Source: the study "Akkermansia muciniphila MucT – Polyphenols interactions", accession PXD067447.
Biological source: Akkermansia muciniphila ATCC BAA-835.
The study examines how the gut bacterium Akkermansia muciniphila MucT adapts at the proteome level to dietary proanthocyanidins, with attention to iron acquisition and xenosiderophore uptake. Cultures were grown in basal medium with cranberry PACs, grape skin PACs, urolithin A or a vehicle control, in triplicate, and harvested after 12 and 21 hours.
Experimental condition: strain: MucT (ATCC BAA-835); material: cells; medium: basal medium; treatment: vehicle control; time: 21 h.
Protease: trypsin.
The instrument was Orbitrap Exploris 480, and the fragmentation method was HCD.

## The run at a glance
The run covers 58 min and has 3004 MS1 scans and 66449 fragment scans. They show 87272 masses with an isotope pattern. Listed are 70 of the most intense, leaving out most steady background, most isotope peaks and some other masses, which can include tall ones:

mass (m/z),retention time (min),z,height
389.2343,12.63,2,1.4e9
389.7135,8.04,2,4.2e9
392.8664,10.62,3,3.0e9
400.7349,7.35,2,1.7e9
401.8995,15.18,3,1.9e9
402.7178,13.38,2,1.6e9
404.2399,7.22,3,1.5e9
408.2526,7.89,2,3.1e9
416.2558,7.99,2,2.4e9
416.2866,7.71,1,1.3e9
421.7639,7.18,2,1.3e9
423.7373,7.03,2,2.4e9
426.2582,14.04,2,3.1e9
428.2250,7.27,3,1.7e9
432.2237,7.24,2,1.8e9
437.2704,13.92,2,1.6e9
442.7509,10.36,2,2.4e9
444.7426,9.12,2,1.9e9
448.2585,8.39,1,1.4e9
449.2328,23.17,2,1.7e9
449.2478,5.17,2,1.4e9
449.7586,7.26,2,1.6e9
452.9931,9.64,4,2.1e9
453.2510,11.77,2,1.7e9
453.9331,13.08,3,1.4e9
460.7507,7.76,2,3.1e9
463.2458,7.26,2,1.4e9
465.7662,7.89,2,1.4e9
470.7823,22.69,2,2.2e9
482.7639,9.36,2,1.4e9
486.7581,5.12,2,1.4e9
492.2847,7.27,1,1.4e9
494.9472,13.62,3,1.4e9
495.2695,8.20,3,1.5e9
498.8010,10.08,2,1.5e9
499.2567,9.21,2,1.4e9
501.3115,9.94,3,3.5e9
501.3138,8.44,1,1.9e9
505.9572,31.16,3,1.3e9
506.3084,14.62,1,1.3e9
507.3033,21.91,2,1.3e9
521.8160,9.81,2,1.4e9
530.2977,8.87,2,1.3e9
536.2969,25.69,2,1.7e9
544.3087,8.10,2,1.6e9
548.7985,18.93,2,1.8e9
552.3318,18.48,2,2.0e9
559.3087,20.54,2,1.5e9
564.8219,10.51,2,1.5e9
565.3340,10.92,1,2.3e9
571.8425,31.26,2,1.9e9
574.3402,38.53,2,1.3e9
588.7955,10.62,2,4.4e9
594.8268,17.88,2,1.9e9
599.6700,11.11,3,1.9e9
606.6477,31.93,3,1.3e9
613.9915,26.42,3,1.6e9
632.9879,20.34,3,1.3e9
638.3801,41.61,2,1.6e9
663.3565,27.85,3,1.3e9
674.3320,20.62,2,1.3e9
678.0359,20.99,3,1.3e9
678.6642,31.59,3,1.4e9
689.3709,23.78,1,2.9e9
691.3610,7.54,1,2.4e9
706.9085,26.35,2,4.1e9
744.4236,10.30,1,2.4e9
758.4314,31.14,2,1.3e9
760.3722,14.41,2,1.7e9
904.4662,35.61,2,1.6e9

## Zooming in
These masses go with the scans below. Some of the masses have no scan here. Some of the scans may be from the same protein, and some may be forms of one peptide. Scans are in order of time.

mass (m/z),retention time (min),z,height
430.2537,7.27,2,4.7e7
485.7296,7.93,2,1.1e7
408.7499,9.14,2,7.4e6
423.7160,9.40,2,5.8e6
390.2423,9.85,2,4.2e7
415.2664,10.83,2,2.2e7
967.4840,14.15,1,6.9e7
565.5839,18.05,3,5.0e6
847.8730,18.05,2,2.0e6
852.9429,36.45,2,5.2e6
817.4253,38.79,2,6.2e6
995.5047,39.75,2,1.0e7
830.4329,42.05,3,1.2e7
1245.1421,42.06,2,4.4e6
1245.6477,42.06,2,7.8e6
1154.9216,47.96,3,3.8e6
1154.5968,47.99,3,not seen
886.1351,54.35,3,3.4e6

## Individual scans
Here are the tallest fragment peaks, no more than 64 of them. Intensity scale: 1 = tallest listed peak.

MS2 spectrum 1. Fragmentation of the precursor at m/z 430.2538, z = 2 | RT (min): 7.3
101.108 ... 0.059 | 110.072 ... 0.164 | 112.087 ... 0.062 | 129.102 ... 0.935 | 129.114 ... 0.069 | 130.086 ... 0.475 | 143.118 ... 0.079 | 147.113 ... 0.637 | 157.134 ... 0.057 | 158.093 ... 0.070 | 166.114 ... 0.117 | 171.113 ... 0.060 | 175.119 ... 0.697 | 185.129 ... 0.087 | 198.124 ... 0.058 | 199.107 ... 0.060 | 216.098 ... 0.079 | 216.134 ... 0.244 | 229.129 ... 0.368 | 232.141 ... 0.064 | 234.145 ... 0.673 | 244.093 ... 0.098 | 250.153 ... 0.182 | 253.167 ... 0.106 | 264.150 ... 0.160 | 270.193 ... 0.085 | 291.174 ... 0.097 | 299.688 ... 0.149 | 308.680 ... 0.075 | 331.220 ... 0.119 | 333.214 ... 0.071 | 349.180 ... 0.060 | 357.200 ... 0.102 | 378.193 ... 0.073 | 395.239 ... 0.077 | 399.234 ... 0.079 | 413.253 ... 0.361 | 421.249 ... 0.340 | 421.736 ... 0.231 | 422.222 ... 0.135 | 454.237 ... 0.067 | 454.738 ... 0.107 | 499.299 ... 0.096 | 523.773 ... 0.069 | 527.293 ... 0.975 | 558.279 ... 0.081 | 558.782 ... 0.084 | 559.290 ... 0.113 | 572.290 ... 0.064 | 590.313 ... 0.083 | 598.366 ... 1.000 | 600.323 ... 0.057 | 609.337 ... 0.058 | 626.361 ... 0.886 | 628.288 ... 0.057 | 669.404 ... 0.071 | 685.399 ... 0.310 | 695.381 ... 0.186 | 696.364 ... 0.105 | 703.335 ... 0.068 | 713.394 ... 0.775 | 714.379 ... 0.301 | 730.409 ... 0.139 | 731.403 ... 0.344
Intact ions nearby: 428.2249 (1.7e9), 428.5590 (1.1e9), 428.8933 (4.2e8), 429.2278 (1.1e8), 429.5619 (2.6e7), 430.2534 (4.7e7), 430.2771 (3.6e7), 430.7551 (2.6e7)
Explained peaks: 101.108 [immonium K], 112.087 [immonium R-NH3], 129.102 [y1-H2O], 129.114 [immonium R], 130.086 [y1-NH3], 147.113 [y1], 216.134 [y2-H2O], 234.145 [y2], 253.167 [b2-NH3], 264.150 [b4++], 270.193 [b2], 333.214 [y3], 357.200 [b6++], 399.234 [b3], 421.249 [parent-H2O++], 421.736 [parent-NH3++], 499.299 [a4], 527.293 [b4], 590.313 [y5], 598.366 [a5], 609.337 [b5-NH3], 626.361 [b5], 685.399 [a6], 695.381 [b6-H2O], 696.364 [b6-NH3], 713.394 [b6]
Leading candidate: LREQVSK
ID confidence: 99%
From: DNA repair protein RecN (Amuc_0877, B2UQH5)

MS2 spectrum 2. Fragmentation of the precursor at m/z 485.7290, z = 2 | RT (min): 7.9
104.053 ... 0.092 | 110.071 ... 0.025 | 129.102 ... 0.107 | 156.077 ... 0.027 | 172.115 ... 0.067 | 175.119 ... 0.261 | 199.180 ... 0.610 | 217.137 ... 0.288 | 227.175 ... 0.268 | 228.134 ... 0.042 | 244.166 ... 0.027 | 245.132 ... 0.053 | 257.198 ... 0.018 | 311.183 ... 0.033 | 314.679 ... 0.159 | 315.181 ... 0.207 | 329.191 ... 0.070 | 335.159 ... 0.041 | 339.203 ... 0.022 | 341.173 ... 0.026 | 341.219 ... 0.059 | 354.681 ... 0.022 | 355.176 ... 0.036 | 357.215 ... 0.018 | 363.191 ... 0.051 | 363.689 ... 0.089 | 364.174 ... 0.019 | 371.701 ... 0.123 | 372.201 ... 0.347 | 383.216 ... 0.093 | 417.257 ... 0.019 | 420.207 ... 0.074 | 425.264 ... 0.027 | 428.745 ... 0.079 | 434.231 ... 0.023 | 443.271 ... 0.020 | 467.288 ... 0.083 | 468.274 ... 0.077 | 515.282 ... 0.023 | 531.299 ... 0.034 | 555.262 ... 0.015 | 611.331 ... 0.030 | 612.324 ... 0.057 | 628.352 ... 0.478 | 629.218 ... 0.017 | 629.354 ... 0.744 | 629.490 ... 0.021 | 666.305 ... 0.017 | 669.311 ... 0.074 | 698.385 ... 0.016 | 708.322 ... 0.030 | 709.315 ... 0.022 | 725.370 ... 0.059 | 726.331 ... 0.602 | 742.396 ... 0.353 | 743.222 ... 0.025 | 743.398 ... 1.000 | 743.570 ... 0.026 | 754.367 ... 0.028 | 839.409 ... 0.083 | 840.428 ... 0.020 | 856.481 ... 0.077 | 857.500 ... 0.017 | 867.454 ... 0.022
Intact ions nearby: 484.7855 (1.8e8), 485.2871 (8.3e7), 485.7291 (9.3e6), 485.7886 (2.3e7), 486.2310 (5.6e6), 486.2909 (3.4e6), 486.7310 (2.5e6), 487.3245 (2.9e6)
Explained peaks: 104.053 [immonium M], 110.071 [immonium H], 175.119 [y1], 217.137 [a2], 228.134 [int(LGG)], 245.132 [b2], 335.159 [y7++], 383.216 [y3], 420.207 [y9++], 555.262 [y5], 669.311 [y7], 708.322 [y8-H2O], 709.315 [y8-NH3], 726.331 [y8], 839.409 [y9]
Leading candidate: MLGGGGDHAR
ID confidence: 99%
From: DNA repair protein RecN (Amuc_0877, B2UQH5)
Probably co-isolated: LINPNNKR/2 at m/z 484.79, with 227.175 [b2], 341.219 [b3], 417.257 [y3], 531.299 [y4], 628.352 [y5], 742.396 [y6]

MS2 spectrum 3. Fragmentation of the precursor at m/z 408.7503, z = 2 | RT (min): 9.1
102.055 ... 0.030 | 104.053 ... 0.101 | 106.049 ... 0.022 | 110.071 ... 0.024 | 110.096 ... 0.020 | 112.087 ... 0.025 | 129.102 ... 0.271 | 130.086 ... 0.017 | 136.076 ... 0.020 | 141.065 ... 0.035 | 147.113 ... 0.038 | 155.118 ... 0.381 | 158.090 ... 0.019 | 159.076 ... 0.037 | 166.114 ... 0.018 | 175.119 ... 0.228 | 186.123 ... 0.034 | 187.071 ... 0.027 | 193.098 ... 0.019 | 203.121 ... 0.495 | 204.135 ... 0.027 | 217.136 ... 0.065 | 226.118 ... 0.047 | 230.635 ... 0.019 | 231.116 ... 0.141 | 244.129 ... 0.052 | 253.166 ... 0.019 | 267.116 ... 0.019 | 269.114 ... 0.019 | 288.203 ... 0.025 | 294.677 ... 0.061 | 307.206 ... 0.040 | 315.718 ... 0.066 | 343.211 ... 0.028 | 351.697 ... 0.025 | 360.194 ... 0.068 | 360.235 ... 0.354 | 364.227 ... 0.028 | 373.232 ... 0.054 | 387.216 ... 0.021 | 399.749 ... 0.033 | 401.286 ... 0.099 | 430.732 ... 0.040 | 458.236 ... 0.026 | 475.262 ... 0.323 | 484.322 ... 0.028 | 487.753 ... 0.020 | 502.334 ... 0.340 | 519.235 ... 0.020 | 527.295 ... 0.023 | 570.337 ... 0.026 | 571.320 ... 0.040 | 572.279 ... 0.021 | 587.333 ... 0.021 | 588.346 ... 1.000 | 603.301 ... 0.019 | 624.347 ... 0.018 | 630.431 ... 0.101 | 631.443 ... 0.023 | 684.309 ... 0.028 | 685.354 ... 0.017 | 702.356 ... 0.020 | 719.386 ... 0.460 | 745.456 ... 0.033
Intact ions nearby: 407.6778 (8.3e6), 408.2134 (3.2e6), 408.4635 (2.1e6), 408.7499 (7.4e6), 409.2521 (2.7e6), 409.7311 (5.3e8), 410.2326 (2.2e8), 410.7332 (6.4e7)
Explained peaks: 112.087 [immonium R-NH3], 158.090 [y1-NH3], 159.076 [a2], 175.119 [y1], 187.071 [b2], 288.203 [y2], 307.206 [y5-NH3++], 315.718 [y5++], 364.227 [y6-H2O++], 373.232 [y6++], 399.749 [parent-H2O++], 401.286 [y3], 484.322 [y4-H2O], 502.334 [y4], 630.431 [y5], 745.456 [y6]
Leading candidate: ADKTLIR
ID confidence: 99%
From: DNA repair protein RecN (Amuc_0877, B2UQH5)
Probably co-isolated: VMLDGKR/2 at m/z 409.73, with 231.116 [b2], 360.235 [y3], 475.262 [y4], 588.346 [y5], 719.386 [y6]

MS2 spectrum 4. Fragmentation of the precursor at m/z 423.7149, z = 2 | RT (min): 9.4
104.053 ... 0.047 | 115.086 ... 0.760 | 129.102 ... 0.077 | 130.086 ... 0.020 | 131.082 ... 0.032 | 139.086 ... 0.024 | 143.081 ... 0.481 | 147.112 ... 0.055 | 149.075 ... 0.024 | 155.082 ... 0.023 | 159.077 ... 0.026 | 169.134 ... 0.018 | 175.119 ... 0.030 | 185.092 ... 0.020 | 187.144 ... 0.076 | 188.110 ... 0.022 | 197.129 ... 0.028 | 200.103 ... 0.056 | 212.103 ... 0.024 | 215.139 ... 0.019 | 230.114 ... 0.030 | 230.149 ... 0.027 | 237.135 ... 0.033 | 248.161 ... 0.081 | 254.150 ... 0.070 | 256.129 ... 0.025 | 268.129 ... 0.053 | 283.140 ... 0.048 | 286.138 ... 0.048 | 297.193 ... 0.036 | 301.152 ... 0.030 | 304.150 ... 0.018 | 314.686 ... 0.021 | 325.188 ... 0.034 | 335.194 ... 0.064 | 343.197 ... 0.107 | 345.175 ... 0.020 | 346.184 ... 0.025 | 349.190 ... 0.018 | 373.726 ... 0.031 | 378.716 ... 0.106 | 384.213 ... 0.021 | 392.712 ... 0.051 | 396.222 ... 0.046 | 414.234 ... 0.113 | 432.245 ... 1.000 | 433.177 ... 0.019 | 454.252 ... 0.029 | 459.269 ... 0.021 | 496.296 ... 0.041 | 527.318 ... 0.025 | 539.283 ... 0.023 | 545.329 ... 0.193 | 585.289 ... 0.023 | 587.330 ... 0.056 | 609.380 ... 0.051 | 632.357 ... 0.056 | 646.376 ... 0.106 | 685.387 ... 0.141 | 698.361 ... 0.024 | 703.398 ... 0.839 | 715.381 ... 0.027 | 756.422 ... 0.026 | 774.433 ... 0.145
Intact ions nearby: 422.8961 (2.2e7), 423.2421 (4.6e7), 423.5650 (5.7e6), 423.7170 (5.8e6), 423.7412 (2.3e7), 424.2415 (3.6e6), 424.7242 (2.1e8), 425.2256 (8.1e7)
Explained peaks: 104.053 [immonium M], 175.119 [y1], 346.184 [y3], 459.269 [y4], 587.330 [y5], 698.361 [y6-NH3], 715.381 [y6]
Leading candidate: MQQLGNR
ID confidence: 90%
From: DNA repair protein RecN (Amuc_0877, B2UQH5)
Probably co-isolated: AAGTLPSTK/2 at m/z 423.24, with 143.081 [b2], 147.112 [y1], 200.103 [b3], 248.161 [y2], 301.152 [b4], 335.194 [y3], 414.234 [b5], 432.245 [y4], 545.329 [y5], 646.376 [y6], 703.398 [y7], 774.433 [y8]

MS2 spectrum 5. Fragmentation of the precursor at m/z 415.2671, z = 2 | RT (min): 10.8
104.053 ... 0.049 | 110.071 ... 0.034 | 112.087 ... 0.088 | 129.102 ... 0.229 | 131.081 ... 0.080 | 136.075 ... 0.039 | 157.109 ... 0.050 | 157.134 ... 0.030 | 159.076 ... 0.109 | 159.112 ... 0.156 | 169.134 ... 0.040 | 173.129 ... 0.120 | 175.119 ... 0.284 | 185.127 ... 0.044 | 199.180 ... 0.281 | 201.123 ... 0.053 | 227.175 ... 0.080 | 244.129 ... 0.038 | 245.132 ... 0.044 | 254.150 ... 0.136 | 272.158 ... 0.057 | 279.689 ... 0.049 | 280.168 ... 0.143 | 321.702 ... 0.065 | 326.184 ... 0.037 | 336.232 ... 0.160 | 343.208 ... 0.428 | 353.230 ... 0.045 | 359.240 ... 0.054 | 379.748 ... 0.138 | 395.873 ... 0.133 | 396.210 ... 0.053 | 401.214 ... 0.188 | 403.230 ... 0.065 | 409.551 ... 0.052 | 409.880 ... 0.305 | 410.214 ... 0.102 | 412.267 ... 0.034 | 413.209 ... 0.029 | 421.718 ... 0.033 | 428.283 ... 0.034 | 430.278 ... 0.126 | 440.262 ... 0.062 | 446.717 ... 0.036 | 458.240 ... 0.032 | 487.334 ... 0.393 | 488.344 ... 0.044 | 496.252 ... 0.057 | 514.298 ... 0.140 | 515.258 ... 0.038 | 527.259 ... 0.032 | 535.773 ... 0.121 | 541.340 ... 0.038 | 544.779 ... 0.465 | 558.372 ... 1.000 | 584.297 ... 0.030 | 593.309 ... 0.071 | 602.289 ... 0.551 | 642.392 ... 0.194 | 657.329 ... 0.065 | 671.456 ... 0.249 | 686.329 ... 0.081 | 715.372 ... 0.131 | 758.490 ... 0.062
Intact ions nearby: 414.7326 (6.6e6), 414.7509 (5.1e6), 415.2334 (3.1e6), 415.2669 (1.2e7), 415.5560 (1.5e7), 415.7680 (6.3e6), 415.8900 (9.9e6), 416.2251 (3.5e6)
Explained peaks: 112.087 [immonium R-NH3], 129.102 [y1-H2O], 131.081 [a2], 159.076 [b2], 254.150 [b3-H2O], 272.158 [b3], 279.689 [y5++], 336.232 [y6++], 379.748 [y7++], 412.267 [int(AALR)], 487.334 [y4], 541.340 [y5-NH3], 558.372 [y5], 671.456 [y6], 758.490 [y7]
Leading candidate: ASIAALRK
ID confidence: 95%
From: DNA repair protein RecN (Amuc_0877, B2UQH5)
Probably co-isolated: ILSGDPAR/2 at m/z 414.73, with 175.119 [y1], 227.175 [b2], 343.208 [y3], 515.258 [y5], 602.289 [y6], 715.372 [y7]

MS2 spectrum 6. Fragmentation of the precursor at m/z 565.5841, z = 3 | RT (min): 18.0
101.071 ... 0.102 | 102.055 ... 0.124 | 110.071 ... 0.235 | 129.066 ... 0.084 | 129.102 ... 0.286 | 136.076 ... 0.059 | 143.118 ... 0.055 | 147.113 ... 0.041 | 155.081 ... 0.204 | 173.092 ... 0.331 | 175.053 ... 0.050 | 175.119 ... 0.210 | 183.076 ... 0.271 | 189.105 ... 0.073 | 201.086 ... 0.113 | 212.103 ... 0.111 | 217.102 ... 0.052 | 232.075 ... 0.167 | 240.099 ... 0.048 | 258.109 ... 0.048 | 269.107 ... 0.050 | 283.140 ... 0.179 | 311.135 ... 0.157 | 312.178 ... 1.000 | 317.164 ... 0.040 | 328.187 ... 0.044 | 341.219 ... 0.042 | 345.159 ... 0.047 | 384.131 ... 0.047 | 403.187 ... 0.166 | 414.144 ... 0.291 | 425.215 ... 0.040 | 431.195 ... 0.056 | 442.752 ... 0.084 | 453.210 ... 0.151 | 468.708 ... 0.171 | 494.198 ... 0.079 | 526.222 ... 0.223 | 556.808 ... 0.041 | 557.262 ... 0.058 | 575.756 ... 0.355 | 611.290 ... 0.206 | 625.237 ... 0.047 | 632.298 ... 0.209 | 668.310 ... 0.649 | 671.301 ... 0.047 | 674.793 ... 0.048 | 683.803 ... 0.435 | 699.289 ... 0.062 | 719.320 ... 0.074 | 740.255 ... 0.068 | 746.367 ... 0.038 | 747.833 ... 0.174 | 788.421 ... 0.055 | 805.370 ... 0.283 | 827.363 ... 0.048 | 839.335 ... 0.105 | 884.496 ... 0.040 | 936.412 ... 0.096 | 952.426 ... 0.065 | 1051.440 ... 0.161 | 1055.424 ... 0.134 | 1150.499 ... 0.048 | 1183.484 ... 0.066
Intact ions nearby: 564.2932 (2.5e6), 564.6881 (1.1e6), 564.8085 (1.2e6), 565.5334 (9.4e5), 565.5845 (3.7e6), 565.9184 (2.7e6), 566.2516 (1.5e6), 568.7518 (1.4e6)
Explained peaks: 101.071 [int(AG-CO)], 102.055 [a1], 110.071 [immonium H], 129.066 [int(AG)], 155.081 [int(GP)], 173.092 [a2], 175.053 [int(AC)], 175.119 [y1], 183.076 [b2-H2O], 189.105 [int(CL-CO)], 201.086 [b2], 217.102 [int(CL)], 232.075 [int(GAC)], 240.099 [b3-H2O], 258.109 [b3], 269.107 [int(MH)], 311.135 [b4-H2O], 312.178 [y2], 328.187 [int(LVD)], 345.159 [int(GACL)], 384.131 [int(DMH)], 403.187 [y7++], 414.144 [b5-H2O], 431.195 [int(CLVD)], 468.708 [y8++], 526.222 [y9++], 575.756 [y10++], 611.290 [y5], 632.298 [y11++], 668.310 [y6], 674.793 [y12-H2O++], 683.803 [y12++], 719.320 [y13++], 747.833 [y14++], 805.370 [y7], 936.412 [y8], 1051.440 [y9], 1150.499 [y10]
Leading candidate: EAGACLVDMHGPSDHR
ID confidence: 99%
From: DNA repair protein RecN (Amuc_0877, B2UQH5)

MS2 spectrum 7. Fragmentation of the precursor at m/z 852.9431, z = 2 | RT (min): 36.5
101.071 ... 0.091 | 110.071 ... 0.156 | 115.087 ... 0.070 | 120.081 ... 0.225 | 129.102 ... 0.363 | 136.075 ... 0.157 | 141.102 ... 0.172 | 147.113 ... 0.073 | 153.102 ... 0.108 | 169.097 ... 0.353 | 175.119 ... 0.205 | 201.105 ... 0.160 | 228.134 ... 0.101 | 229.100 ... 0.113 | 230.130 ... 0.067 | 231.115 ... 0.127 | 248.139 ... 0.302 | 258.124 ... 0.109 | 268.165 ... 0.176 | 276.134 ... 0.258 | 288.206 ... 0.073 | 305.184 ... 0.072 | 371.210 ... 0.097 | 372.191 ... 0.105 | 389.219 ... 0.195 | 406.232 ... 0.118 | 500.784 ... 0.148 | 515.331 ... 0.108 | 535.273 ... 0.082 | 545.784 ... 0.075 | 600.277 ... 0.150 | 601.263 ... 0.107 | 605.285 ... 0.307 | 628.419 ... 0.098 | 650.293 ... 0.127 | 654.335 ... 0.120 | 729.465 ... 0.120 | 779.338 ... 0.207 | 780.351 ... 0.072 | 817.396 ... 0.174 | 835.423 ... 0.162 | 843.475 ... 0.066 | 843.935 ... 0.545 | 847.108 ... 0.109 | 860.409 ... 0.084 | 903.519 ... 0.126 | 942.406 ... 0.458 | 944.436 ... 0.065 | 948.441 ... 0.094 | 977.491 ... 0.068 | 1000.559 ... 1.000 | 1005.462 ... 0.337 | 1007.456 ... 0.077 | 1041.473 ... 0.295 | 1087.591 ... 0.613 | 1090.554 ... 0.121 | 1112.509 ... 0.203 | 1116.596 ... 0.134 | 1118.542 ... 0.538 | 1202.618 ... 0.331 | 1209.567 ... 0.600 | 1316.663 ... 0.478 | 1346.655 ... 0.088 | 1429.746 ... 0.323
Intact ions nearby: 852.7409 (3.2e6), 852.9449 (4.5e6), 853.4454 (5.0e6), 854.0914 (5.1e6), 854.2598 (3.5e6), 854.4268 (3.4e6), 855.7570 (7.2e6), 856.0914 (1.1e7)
Explained peaks: 101.071 [a1], 120.081 [immonium F], 175.119 [y1], 228.134 [int(LN)], 248.139 [a2], 258.124 [b2-H2O], 276.134 [b2], 288.206 [y2], 371.210 [b3-H2O], 372.191 [b3-NH3], 389.219 [b3], 500.784 [y8++], 515.331 [y4], 600.277 [b5-H2O], 601.263 [b5-NH3], 628.419 [y5], 729.465 [y6], 843.935 [parent-H2O++], 903.519 [y7], 1000.559 [y8], 1087.591 [y9], 1202.618 [y10], 1316.663 [y11], 1429.746 [y12]
Leading candidate: QFLNDSPC[Propionamide]TLNLLR
ID confidence: 90%
From: DNA repair protein RecN (Amuc_0877, B2UQH5)

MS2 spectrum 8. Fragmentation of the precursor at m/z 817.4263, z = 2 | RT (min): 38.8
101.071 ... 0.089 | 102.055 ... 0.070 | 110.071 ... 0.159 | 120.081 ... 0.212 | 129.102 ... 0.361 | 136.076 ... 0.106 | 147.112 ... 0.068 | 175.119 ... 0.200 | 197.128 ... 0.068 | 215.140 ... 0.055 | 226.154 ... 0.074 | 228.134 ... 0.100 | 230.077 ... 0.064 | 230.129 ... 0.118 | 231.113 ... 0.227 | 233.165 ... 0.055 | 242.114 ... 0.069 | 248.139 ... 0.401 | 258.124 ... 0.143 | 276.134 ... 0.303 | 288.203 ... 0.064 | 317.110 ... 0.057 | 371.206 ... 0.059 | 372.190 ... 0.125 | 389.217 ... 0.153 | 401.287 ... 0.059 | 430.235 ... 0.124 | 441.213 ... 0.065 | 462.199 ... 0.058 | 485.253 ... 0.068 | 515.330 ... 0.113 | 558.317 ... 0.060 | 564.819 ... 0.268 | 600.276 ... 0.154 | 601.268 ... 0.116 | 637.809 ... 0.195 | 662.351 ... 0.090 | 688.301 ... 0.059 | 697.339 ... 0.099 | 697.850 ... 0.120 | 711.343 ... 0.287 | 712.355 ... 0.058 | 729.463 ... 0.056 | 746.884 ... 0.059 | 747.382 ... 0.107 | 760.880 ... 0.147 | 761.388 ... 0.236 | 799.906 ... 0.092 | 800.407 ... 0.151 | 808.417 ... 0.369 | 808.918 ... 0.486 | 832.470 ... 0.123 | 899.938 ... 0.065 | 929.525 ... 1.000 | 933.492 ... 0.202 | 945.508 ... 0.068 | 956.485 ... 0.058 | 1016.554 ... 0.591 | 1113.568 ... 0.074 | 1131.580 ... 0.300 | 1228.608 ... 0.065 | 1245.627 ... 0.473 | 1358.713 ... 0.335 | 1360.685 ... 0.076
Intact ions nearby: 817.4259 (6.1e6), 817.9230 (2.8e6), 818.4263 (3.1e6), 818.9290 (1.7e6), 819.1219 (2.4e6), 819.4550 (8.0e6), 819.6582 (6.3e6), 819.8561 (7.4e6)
Against scan 7, this peptide measures about 71.03 Da lighter. The peaks in common include that scan's b2, b3, y1, y2, y4 and y6. Shifted by that mass: that scan's y7 to 832.470, y8 to 929.525, y9 to 1016.554, y10 to 1131.580, y11 to 1245.627.
Explained peaks: 101.071 [a1], 120.081 [immonium F], 175.119 [y1], 197.128 [int(TL-H2O)], 215.140 [int(TL)], 228.134 [int(LN)], 230.077 [int(ND)], 248.139 [a2], 258.124 [b2-H2O], 276.134 [b2], 288.203 [y2], 317.110 [int(NDS)], 371.206 [b3-H2O], 372.190 [b3-NH3], 389.217 [b3], 401.287 [y3], 485.253 [b4-H2O], 515.330 [y4], 600.276 [b5-H2O], 601.268 [b5-NH3], 729.463 [y6], 808.417 [parent-H2O++], 808.918 [parent-H2O++ iso1], 832.470 [y7], 929.525 [y8], 1016.554 [y9], 1113.568 [y10-H2O], 1131.580 [y10], 1228.608 [y11-NH3], 1245.627 [y11], 1358.713 [y12]
Leading candidate: QFLNDSPCTLNLLR
ID confidence: 99%
From: DNA repair protein RecN (Amuc_0877, B2UQH5)

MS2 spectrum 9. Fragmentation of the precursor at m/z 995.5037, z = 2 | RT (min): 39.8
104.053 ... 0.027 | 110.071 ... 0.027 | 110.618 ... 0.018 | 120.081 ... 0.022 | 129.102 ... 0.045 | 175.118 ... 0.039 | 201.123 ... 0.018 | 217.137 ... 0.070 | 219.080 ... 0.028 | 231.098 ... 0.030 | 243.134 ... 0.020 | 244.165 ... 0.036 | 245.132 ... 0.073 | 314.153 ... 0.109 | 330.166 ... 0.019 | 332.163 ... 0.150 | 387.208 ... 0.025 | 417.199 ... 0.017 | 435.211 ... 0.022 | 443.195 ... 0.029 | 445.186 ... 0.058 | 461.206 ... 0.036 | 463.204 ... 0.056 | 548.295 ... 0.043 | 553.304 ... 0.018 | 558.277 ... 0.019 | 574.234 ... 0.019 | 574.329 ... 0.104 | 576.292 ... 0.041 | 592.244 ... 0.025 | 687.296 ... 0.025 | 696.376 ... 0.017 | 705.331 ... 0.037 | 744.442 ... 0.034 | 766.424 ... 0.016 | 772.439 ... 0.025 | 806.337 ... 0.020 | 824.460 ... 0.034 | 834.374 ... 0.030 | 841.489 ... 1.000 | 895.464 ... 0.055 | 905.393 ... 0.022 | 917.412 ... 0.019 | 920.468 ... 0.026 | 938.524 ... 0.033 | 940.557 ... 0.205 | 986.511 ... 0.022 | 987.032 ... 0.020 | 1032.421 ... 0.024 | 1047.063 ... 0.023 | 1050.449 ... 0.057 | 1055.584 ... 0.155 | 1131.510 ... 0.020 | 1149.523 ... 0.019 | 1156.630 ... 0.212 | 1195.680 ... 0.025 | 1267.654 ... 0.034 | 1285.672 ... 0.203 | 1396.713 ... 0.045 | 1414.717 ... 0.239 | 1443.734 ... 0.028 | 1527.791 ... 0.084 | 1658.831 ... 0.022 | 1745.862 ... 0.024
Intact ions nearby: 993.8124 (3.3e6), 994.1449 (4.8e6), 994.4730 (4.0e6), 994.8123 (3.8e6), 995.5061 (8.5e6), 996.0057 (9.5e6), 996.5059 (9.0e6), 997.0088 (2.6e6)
Explained peaks: 104.053 [immonium M], 175.118 [y1], 201.123 [int(LS)], 217.137 [a2], 219.080 [int(SM)], 231.098 [int(ET)], 243.134 [int(LE)], 245.132 [b2], 314.153 [b3-H2O], 332.163 [b3], 435.211 [a4], 461.206 [int(SMLE)], 463.204 [b4], 548.295 [a5], 558.277 [b5-H2O], 574.329 [y5], 576.292 [b5], 705.331 [b6], 744.442 [y7], 824.460 [y8-NH3], 834.374 [b7], 841.489 [y8], 917.412 [b8-H2O], 940.557 [y9], 1050.449 [b9], 1055.584 [y10], 1131.510 [b10-H2O], 1149.523 [b10], 1156.630 [y11], 1267.654 [y12-H2O], 1285.672 [y12], 1396.713 [y13-H2O], 1414.717 [y13], 1527.791 [y14], 1658.831 [y15], 1745.862 [y16]
Leading candidate: MLSMLEETDVPGLGTQLR
ID confidence: 99%
From: DNA repair protein RecN (Amuc_0877, B2UQH5)

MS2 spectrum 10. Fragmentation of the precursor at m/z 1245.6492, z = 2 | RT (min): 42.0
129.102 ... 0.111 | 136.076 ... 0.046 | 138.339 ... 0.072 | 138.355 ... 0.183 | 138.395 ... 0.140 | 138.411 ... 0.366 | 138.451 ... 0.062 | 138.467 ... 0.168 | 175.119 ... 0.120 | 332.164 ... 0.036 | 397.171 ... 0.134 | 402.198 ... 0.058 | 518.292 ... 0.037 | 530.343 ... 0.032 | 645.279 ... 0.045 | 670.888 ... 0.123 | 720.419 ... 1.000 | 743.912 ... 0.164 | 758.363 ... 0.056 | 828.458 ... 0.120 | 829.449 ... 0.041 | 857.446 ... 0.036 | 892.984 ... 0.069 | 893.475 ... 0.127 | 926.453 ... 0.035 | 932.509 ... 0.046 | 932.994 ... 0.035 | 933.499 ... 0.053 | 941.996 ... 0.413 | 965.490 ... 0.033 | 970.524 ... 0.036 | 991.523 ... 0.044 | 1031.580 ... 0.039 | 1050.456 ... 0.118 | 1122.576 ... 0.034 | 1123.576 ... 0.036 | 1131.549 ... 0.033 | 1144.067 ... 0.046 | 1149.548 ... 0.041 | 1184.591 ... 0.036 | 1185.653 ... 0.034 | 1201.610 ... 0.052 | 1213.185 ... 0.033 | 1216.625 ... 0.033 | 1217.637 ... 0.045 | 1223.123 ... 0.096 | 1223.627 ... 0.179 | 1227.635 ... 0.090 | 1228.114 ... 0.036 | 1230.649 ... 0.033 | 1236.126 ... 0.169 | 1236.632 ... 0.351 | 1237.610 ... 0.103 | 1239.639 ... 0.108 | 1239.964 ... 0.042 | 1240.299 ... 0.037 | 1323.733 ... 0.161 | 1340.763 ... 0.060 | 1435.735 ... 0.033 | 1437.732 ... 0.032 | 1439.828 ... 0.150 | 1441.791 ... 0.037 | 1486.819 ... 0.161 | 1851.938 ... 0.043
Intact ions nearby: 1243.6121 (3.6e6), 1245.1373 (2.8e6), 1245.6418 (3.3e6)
Explained peaks: 175.119 [y1], 332.164 [b3], 518.292 [y4], 670.888 [y12++], 720.419 [y13++], 828.458 [y15++], 892.984 [y16++], 1050.456 [b9], 1236.126 [parent-H2O++], 1236.632 [parent-NH3++], 1323.733 [y12-NH3], 1340.763 [y12], 1439.828 [y13]
Leading candidate: MLSMLEETDVPGLGTQLRELTR picked at isotope +1
ID confidence: 90%
From: DNA repair protein RecN (Amuc_0877, B2UQH5)

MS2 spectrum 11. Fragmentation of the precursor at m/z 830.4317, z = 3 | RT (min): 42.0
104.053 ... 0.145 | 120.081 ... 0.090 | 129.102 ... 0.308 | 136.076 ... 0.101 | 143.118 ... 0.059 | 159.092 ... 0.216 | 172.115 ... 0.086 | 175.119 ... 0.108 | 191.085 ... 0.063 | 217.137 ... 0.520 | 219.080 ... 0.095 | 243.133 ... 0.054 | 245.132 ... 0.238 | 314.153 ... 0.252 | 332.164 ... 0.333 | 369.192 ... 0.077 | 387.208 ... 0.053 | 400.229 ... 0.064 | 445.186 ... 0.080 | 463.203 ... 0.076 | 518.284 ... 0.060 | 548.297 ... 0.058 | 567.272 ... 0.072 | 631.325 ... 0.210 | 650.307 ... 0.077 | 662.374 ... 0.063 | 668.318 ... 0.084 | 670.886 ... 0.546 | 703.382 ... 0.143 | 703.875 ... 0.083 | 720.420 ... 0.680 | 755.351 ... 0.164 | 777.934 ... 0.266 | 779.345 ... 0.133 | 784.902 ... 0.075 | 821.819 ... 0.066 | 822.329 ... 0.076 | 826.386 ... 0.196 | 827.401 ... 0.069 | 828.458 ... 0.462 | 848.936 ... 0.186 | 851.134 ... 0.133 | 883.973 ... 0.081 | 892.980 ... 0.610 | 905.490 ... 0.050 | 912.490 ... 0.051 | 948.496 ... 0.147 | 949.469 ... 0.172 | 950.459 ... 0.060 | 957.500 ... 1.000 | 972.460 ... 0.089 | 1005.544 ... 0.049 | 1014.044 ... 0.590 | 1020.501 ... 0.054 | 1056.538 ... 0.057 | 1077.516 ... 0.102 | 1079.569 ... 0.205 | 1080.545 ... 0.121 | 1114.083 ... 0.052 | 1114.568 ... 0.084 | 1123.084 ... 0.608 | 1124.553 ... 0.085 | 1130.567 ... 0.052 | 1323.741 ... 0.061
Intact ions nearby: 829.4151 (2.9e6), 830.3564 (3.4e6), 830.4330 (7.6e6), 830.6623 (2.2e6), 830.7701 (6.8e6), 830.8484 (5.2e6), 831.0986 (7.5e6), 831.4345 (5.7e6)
Relative to scan 9, this peptide measures about 499.28 Da heavier. The peaks in common include scan 9's b2, b3, b4 and y1.
Explained peaks: 104.053 [immonium M], 175.119 [y1], 191.085 [int(SM-CO)], 217.137 [a2], 219.080 [int(SM)], 243.133 [int(LE)], 245.132 [b2], 314.153 [b3-H2O], 332.164 [b3], 463.203 [b4], 662.374 [y12-NH3++], 670.886 [y12++], 720.420 [y13++], 777.934 [y14++], 828.458 [y15++], 883.973 [y16-H2O++], 892.980 [y16++], 948.496 [y17-H2O++], 957.500 [y17++], 1014.044 [y18++], 1079.569 [y19++], 1114.083 [y20-H2O++], 1114.568 [y20-NH3++], 1123.084 [y20++], 1323.741 [y12-NH3]
Leading candidate: MLSMLEETDVPGLGTQLRELTR
ID confidence: 99%
From: DNA repair protein RecN (Amuc_0877, B2UQH5)
Probably co-isolated: KTLNPRDPESAPVYQLETAMGAGIECFPGAR/4 at m/z 830.42, with 400.229 [y4], 650.307 [y6], 779.345 [y7], 1077.516 [y11]

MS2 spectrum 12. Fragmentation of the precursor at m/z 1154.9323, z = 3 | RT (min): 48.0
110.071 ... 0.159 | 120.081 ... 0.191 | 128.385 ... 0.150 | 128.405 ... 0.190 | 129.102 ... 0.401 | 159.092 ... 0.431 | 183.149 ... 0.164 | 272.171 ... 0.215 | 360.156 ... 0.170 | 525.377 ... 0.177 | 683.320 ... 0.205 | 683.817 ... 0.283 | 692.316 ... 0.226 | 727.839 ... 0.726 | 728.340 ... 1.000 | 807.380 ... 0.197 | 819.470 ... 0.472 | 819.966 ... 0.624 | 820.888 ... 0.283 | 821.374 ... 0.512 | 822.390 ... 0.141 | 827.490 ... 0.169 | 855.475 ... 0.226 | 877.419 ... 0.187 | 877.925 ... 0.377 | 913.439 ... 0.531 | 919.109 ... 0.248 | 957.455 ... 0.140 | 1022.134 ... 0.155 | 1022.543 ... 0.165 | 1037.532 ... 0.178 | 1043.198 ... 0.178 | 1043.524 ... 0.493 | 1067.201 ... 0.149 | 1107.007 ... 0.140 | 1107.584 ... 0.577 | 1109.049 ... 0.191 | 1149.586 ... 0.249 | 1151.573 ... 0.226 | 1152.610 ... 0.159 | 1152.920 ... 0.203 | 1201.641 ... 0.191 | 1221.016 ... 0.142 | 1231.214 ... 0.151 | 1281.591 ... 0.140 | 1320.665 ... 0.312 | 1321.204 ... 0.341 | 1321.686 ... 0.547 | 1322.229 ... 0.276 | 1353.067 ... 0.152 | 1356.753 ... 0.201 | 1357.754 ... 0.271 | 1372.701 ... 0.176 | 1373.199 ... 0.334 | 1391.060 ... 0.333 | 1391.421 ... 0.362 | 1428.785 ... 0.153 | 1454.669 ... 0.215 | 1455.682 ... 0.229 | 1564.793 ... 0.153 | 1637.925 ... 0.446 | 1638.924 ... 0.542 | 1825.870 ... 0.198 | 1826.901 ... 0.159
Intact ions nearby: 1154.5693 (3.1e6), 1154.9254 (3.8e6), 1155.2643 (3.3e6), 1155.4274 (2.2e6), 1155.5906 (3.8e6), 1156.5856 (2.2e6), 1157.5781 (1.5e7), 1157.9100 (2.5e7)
Explained peaks: none
Leading candidate: none found

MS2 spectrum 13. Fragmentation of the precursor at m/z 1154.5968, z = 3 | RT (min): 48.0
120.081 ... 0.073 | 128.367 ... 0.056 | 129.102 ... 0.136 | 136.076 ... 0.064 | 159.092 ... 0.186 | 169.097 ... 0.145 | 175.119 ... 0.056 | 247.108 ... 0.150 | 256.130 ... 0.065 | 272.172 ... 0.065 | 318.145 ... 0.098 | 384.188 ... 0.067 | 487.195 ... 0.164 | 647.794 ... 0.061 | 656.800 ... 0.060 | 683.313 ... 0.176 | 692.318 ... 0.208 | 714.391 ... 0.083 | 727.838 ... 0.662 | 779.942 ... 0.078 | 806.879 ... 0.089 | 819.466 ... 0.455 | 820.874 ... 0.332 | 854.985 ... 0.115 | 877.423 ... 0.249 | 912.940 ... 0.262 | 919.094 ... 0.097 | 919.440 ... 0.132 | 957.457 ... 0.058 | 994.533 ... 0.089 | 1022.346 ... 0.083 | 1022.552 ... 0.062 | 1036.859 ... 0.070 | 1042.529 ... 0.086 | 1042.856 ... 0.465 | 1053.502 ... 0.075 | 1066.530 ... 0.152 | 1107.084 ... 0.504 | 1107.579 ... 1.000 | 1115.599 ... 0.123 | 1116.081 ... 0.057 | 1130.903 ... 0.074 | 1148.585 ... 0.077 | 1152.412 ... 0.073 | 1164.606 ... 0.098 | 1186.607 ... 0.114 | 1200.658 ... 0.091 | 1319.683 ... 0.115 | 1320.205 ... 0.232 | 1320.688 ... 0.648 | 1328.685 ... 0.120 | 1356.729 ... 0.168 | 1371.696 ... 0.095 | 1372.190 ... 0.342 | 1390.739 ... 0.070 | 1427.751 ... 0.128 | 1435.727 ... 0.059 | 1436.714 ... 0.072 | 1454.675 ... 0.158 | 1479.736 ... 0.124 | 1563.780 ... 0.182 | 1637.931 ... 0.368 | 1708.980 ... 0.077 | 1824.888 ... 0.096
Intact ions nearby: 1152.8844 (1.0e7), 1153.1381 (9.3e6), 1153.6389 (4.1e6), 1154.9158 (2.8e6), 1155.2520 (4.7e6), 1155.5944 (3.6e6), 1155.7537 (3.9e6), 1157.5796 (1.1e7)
Explained peaks: 159.092 [immonium W], 175.119 [y1], 647.794 [b12-H2O++], 656.800 [b12++], 683.313 [b13-H2O++], 692.318 [b13++], 714.391 [y13++], 727.838 [b14++], 819.466 [y15++], 820.874 [b15++], 854.985 [y16++], 877.423 [b16++], 912.940 [b17++], 1148.585 [parent-H2O+++], 1200.658 [y10], 1319.683 [y25-NH3++], 1356.729 [y12], 1454.675 [b14], 1637.931 [y15], 1708.980 [y16], 1824.888 [b17]
Leading candidate: AAHELERMDASTAAWLAPLAGVNLELKEIEGR
ID confidence: 90%
From: DNA repair protein RecN (Amuc_0877, B2UQH5)

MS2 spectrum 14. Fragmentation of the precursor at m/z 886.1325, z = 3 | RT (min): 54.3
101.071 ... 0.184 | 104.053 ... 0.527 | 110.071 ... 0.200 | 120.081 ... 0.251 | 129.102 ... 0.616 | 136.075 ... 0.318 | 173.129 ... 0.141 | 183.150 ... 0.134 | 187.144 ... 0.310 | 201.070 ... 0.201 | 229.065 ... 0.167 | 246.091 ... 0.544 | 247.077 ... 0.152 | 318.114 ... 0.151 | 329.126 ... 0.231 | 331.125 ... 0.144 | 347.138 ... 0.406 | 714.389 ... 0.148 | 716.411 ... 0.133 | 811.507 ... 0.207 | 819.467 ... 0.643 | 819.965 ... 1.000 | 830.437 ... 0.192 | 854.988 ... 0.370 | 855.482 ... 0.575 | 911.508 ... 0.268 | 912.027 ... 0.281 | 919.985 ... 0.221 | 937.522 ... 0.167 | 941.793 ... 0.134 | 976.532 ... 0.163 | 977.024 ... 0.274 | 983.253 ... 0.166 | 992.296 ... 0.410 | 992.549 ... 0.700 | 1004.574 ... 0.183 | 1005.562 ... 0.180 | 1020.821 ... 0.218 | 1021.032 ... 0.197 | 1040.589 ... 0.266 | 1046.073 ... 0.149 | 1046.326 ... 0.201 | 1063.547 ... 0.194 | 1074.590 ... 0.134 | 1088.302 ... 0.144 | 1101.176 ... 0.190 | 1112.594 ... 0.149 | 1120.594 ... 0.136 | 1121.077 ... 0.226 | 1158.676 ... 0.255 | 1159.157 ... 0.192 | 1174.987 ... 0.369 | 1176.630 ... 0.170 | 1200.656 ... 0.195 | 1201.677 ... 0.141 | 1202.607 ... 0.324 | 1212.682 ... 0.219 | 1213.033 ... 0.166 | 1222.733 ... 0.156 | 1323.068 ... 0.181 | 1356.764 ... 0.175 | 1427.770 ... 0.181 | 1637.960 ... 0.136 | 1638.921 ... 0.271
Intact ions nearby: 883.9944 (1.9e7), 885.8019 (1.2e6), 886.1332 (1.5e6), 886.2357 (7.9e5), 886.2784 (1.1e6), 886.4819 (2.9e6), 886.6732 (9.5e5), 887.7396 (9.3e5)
Explained peaks: 104.053 [immonium M], 229.065 [b2-H2O], 247.077 [b2], 318.114 [b3], 714.389 [y13++], 819.467 [y15++], 819.965 [y15++ iso1], 854.988 [y16++], 855.482 [y16++ iso1], 911.508 [y17++], 1004.574 [y18++], 1200.656 [y10], 1356.764 [y12], 1427.770 [y13]
Leading candidate: MDASTAAWLAPLAGVNLELKEIEGR picked at isotope +1
ID confidence: 90%
From: DNA repair protein RecN (Amuc_0877, B2UQH5)

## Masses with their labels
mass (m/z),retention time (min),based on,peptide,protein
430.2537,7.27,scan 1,LREQVSK,DNA repair protein RecN (B2UQH5)
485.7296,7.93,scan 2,MLGGGGDHAR,DNA repair protein RecN (B2UQH5)
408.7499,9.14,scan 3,ADKTLIR,DNA repair protein RecN (B2UQH5)
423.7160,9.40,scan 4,MQQLGNR,DNA repair protein RecN (B2UQH5)
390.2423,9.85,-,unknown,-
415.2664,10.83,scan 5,ASIAALRK,DNA repair protein RecN (B2UQH5)
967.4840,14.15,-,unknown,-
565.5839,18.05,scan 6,EAGACLVDMHGPSDHR,DNA repair protein RecN (B2UQH5)
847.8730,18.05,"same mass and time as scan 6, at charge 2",EAGACLVDMHGPSDHR,DNA repair protein RecN (B2UQH5)
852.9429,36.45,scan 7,QFLNDSPC[Propionamide]TLNLLR,DNA repair protein RecN (B2UQH5)
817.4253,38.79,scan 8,QFLNDSPCTLNLLR,DNA repair protein RecN (B2UQH5)
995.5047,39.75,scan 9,MLSMLEETDVPGLGTQLR,DNA repair protein RecN (B2UQH5)
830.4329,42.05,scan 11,MLSMLEETDVPGLGTQLRELTR,DNA repair protein RecN (B2UQH5)
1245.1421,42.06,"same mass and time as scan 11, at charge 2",MLSMLEETDVPGLGTQLRELTR,DNA repair protein RecN (B2UQH5)
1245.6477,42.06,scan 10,MLSMLEETDVPGLGTQLRELTR picked at isotope +1,DNA repair protein RecN (B2UQH5)
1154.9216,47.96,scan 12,unknown,-
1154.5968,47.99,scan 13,AAHELERMDASTAAWLAPLAGVNLELKEIEGR,DNA repair protein RecN (B2UQH5)
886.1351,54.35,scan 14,MDASTAAWLAPLAGVNLELKEIEGR picked at isotope +1,DNA repair protein RecN (B2UQH5)

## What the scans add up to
- Scans 1, 2, 3, 4, 5, 6, 7, 8, 9, 10, 11, 13 and 14: 11 peptides of DNA repair protein RecN (Amuc_0877, B2UQH5). These scans cover residues 50-56, 106-135, 224-284, 349-356, 477-483 and 533-542 of its 552 residues.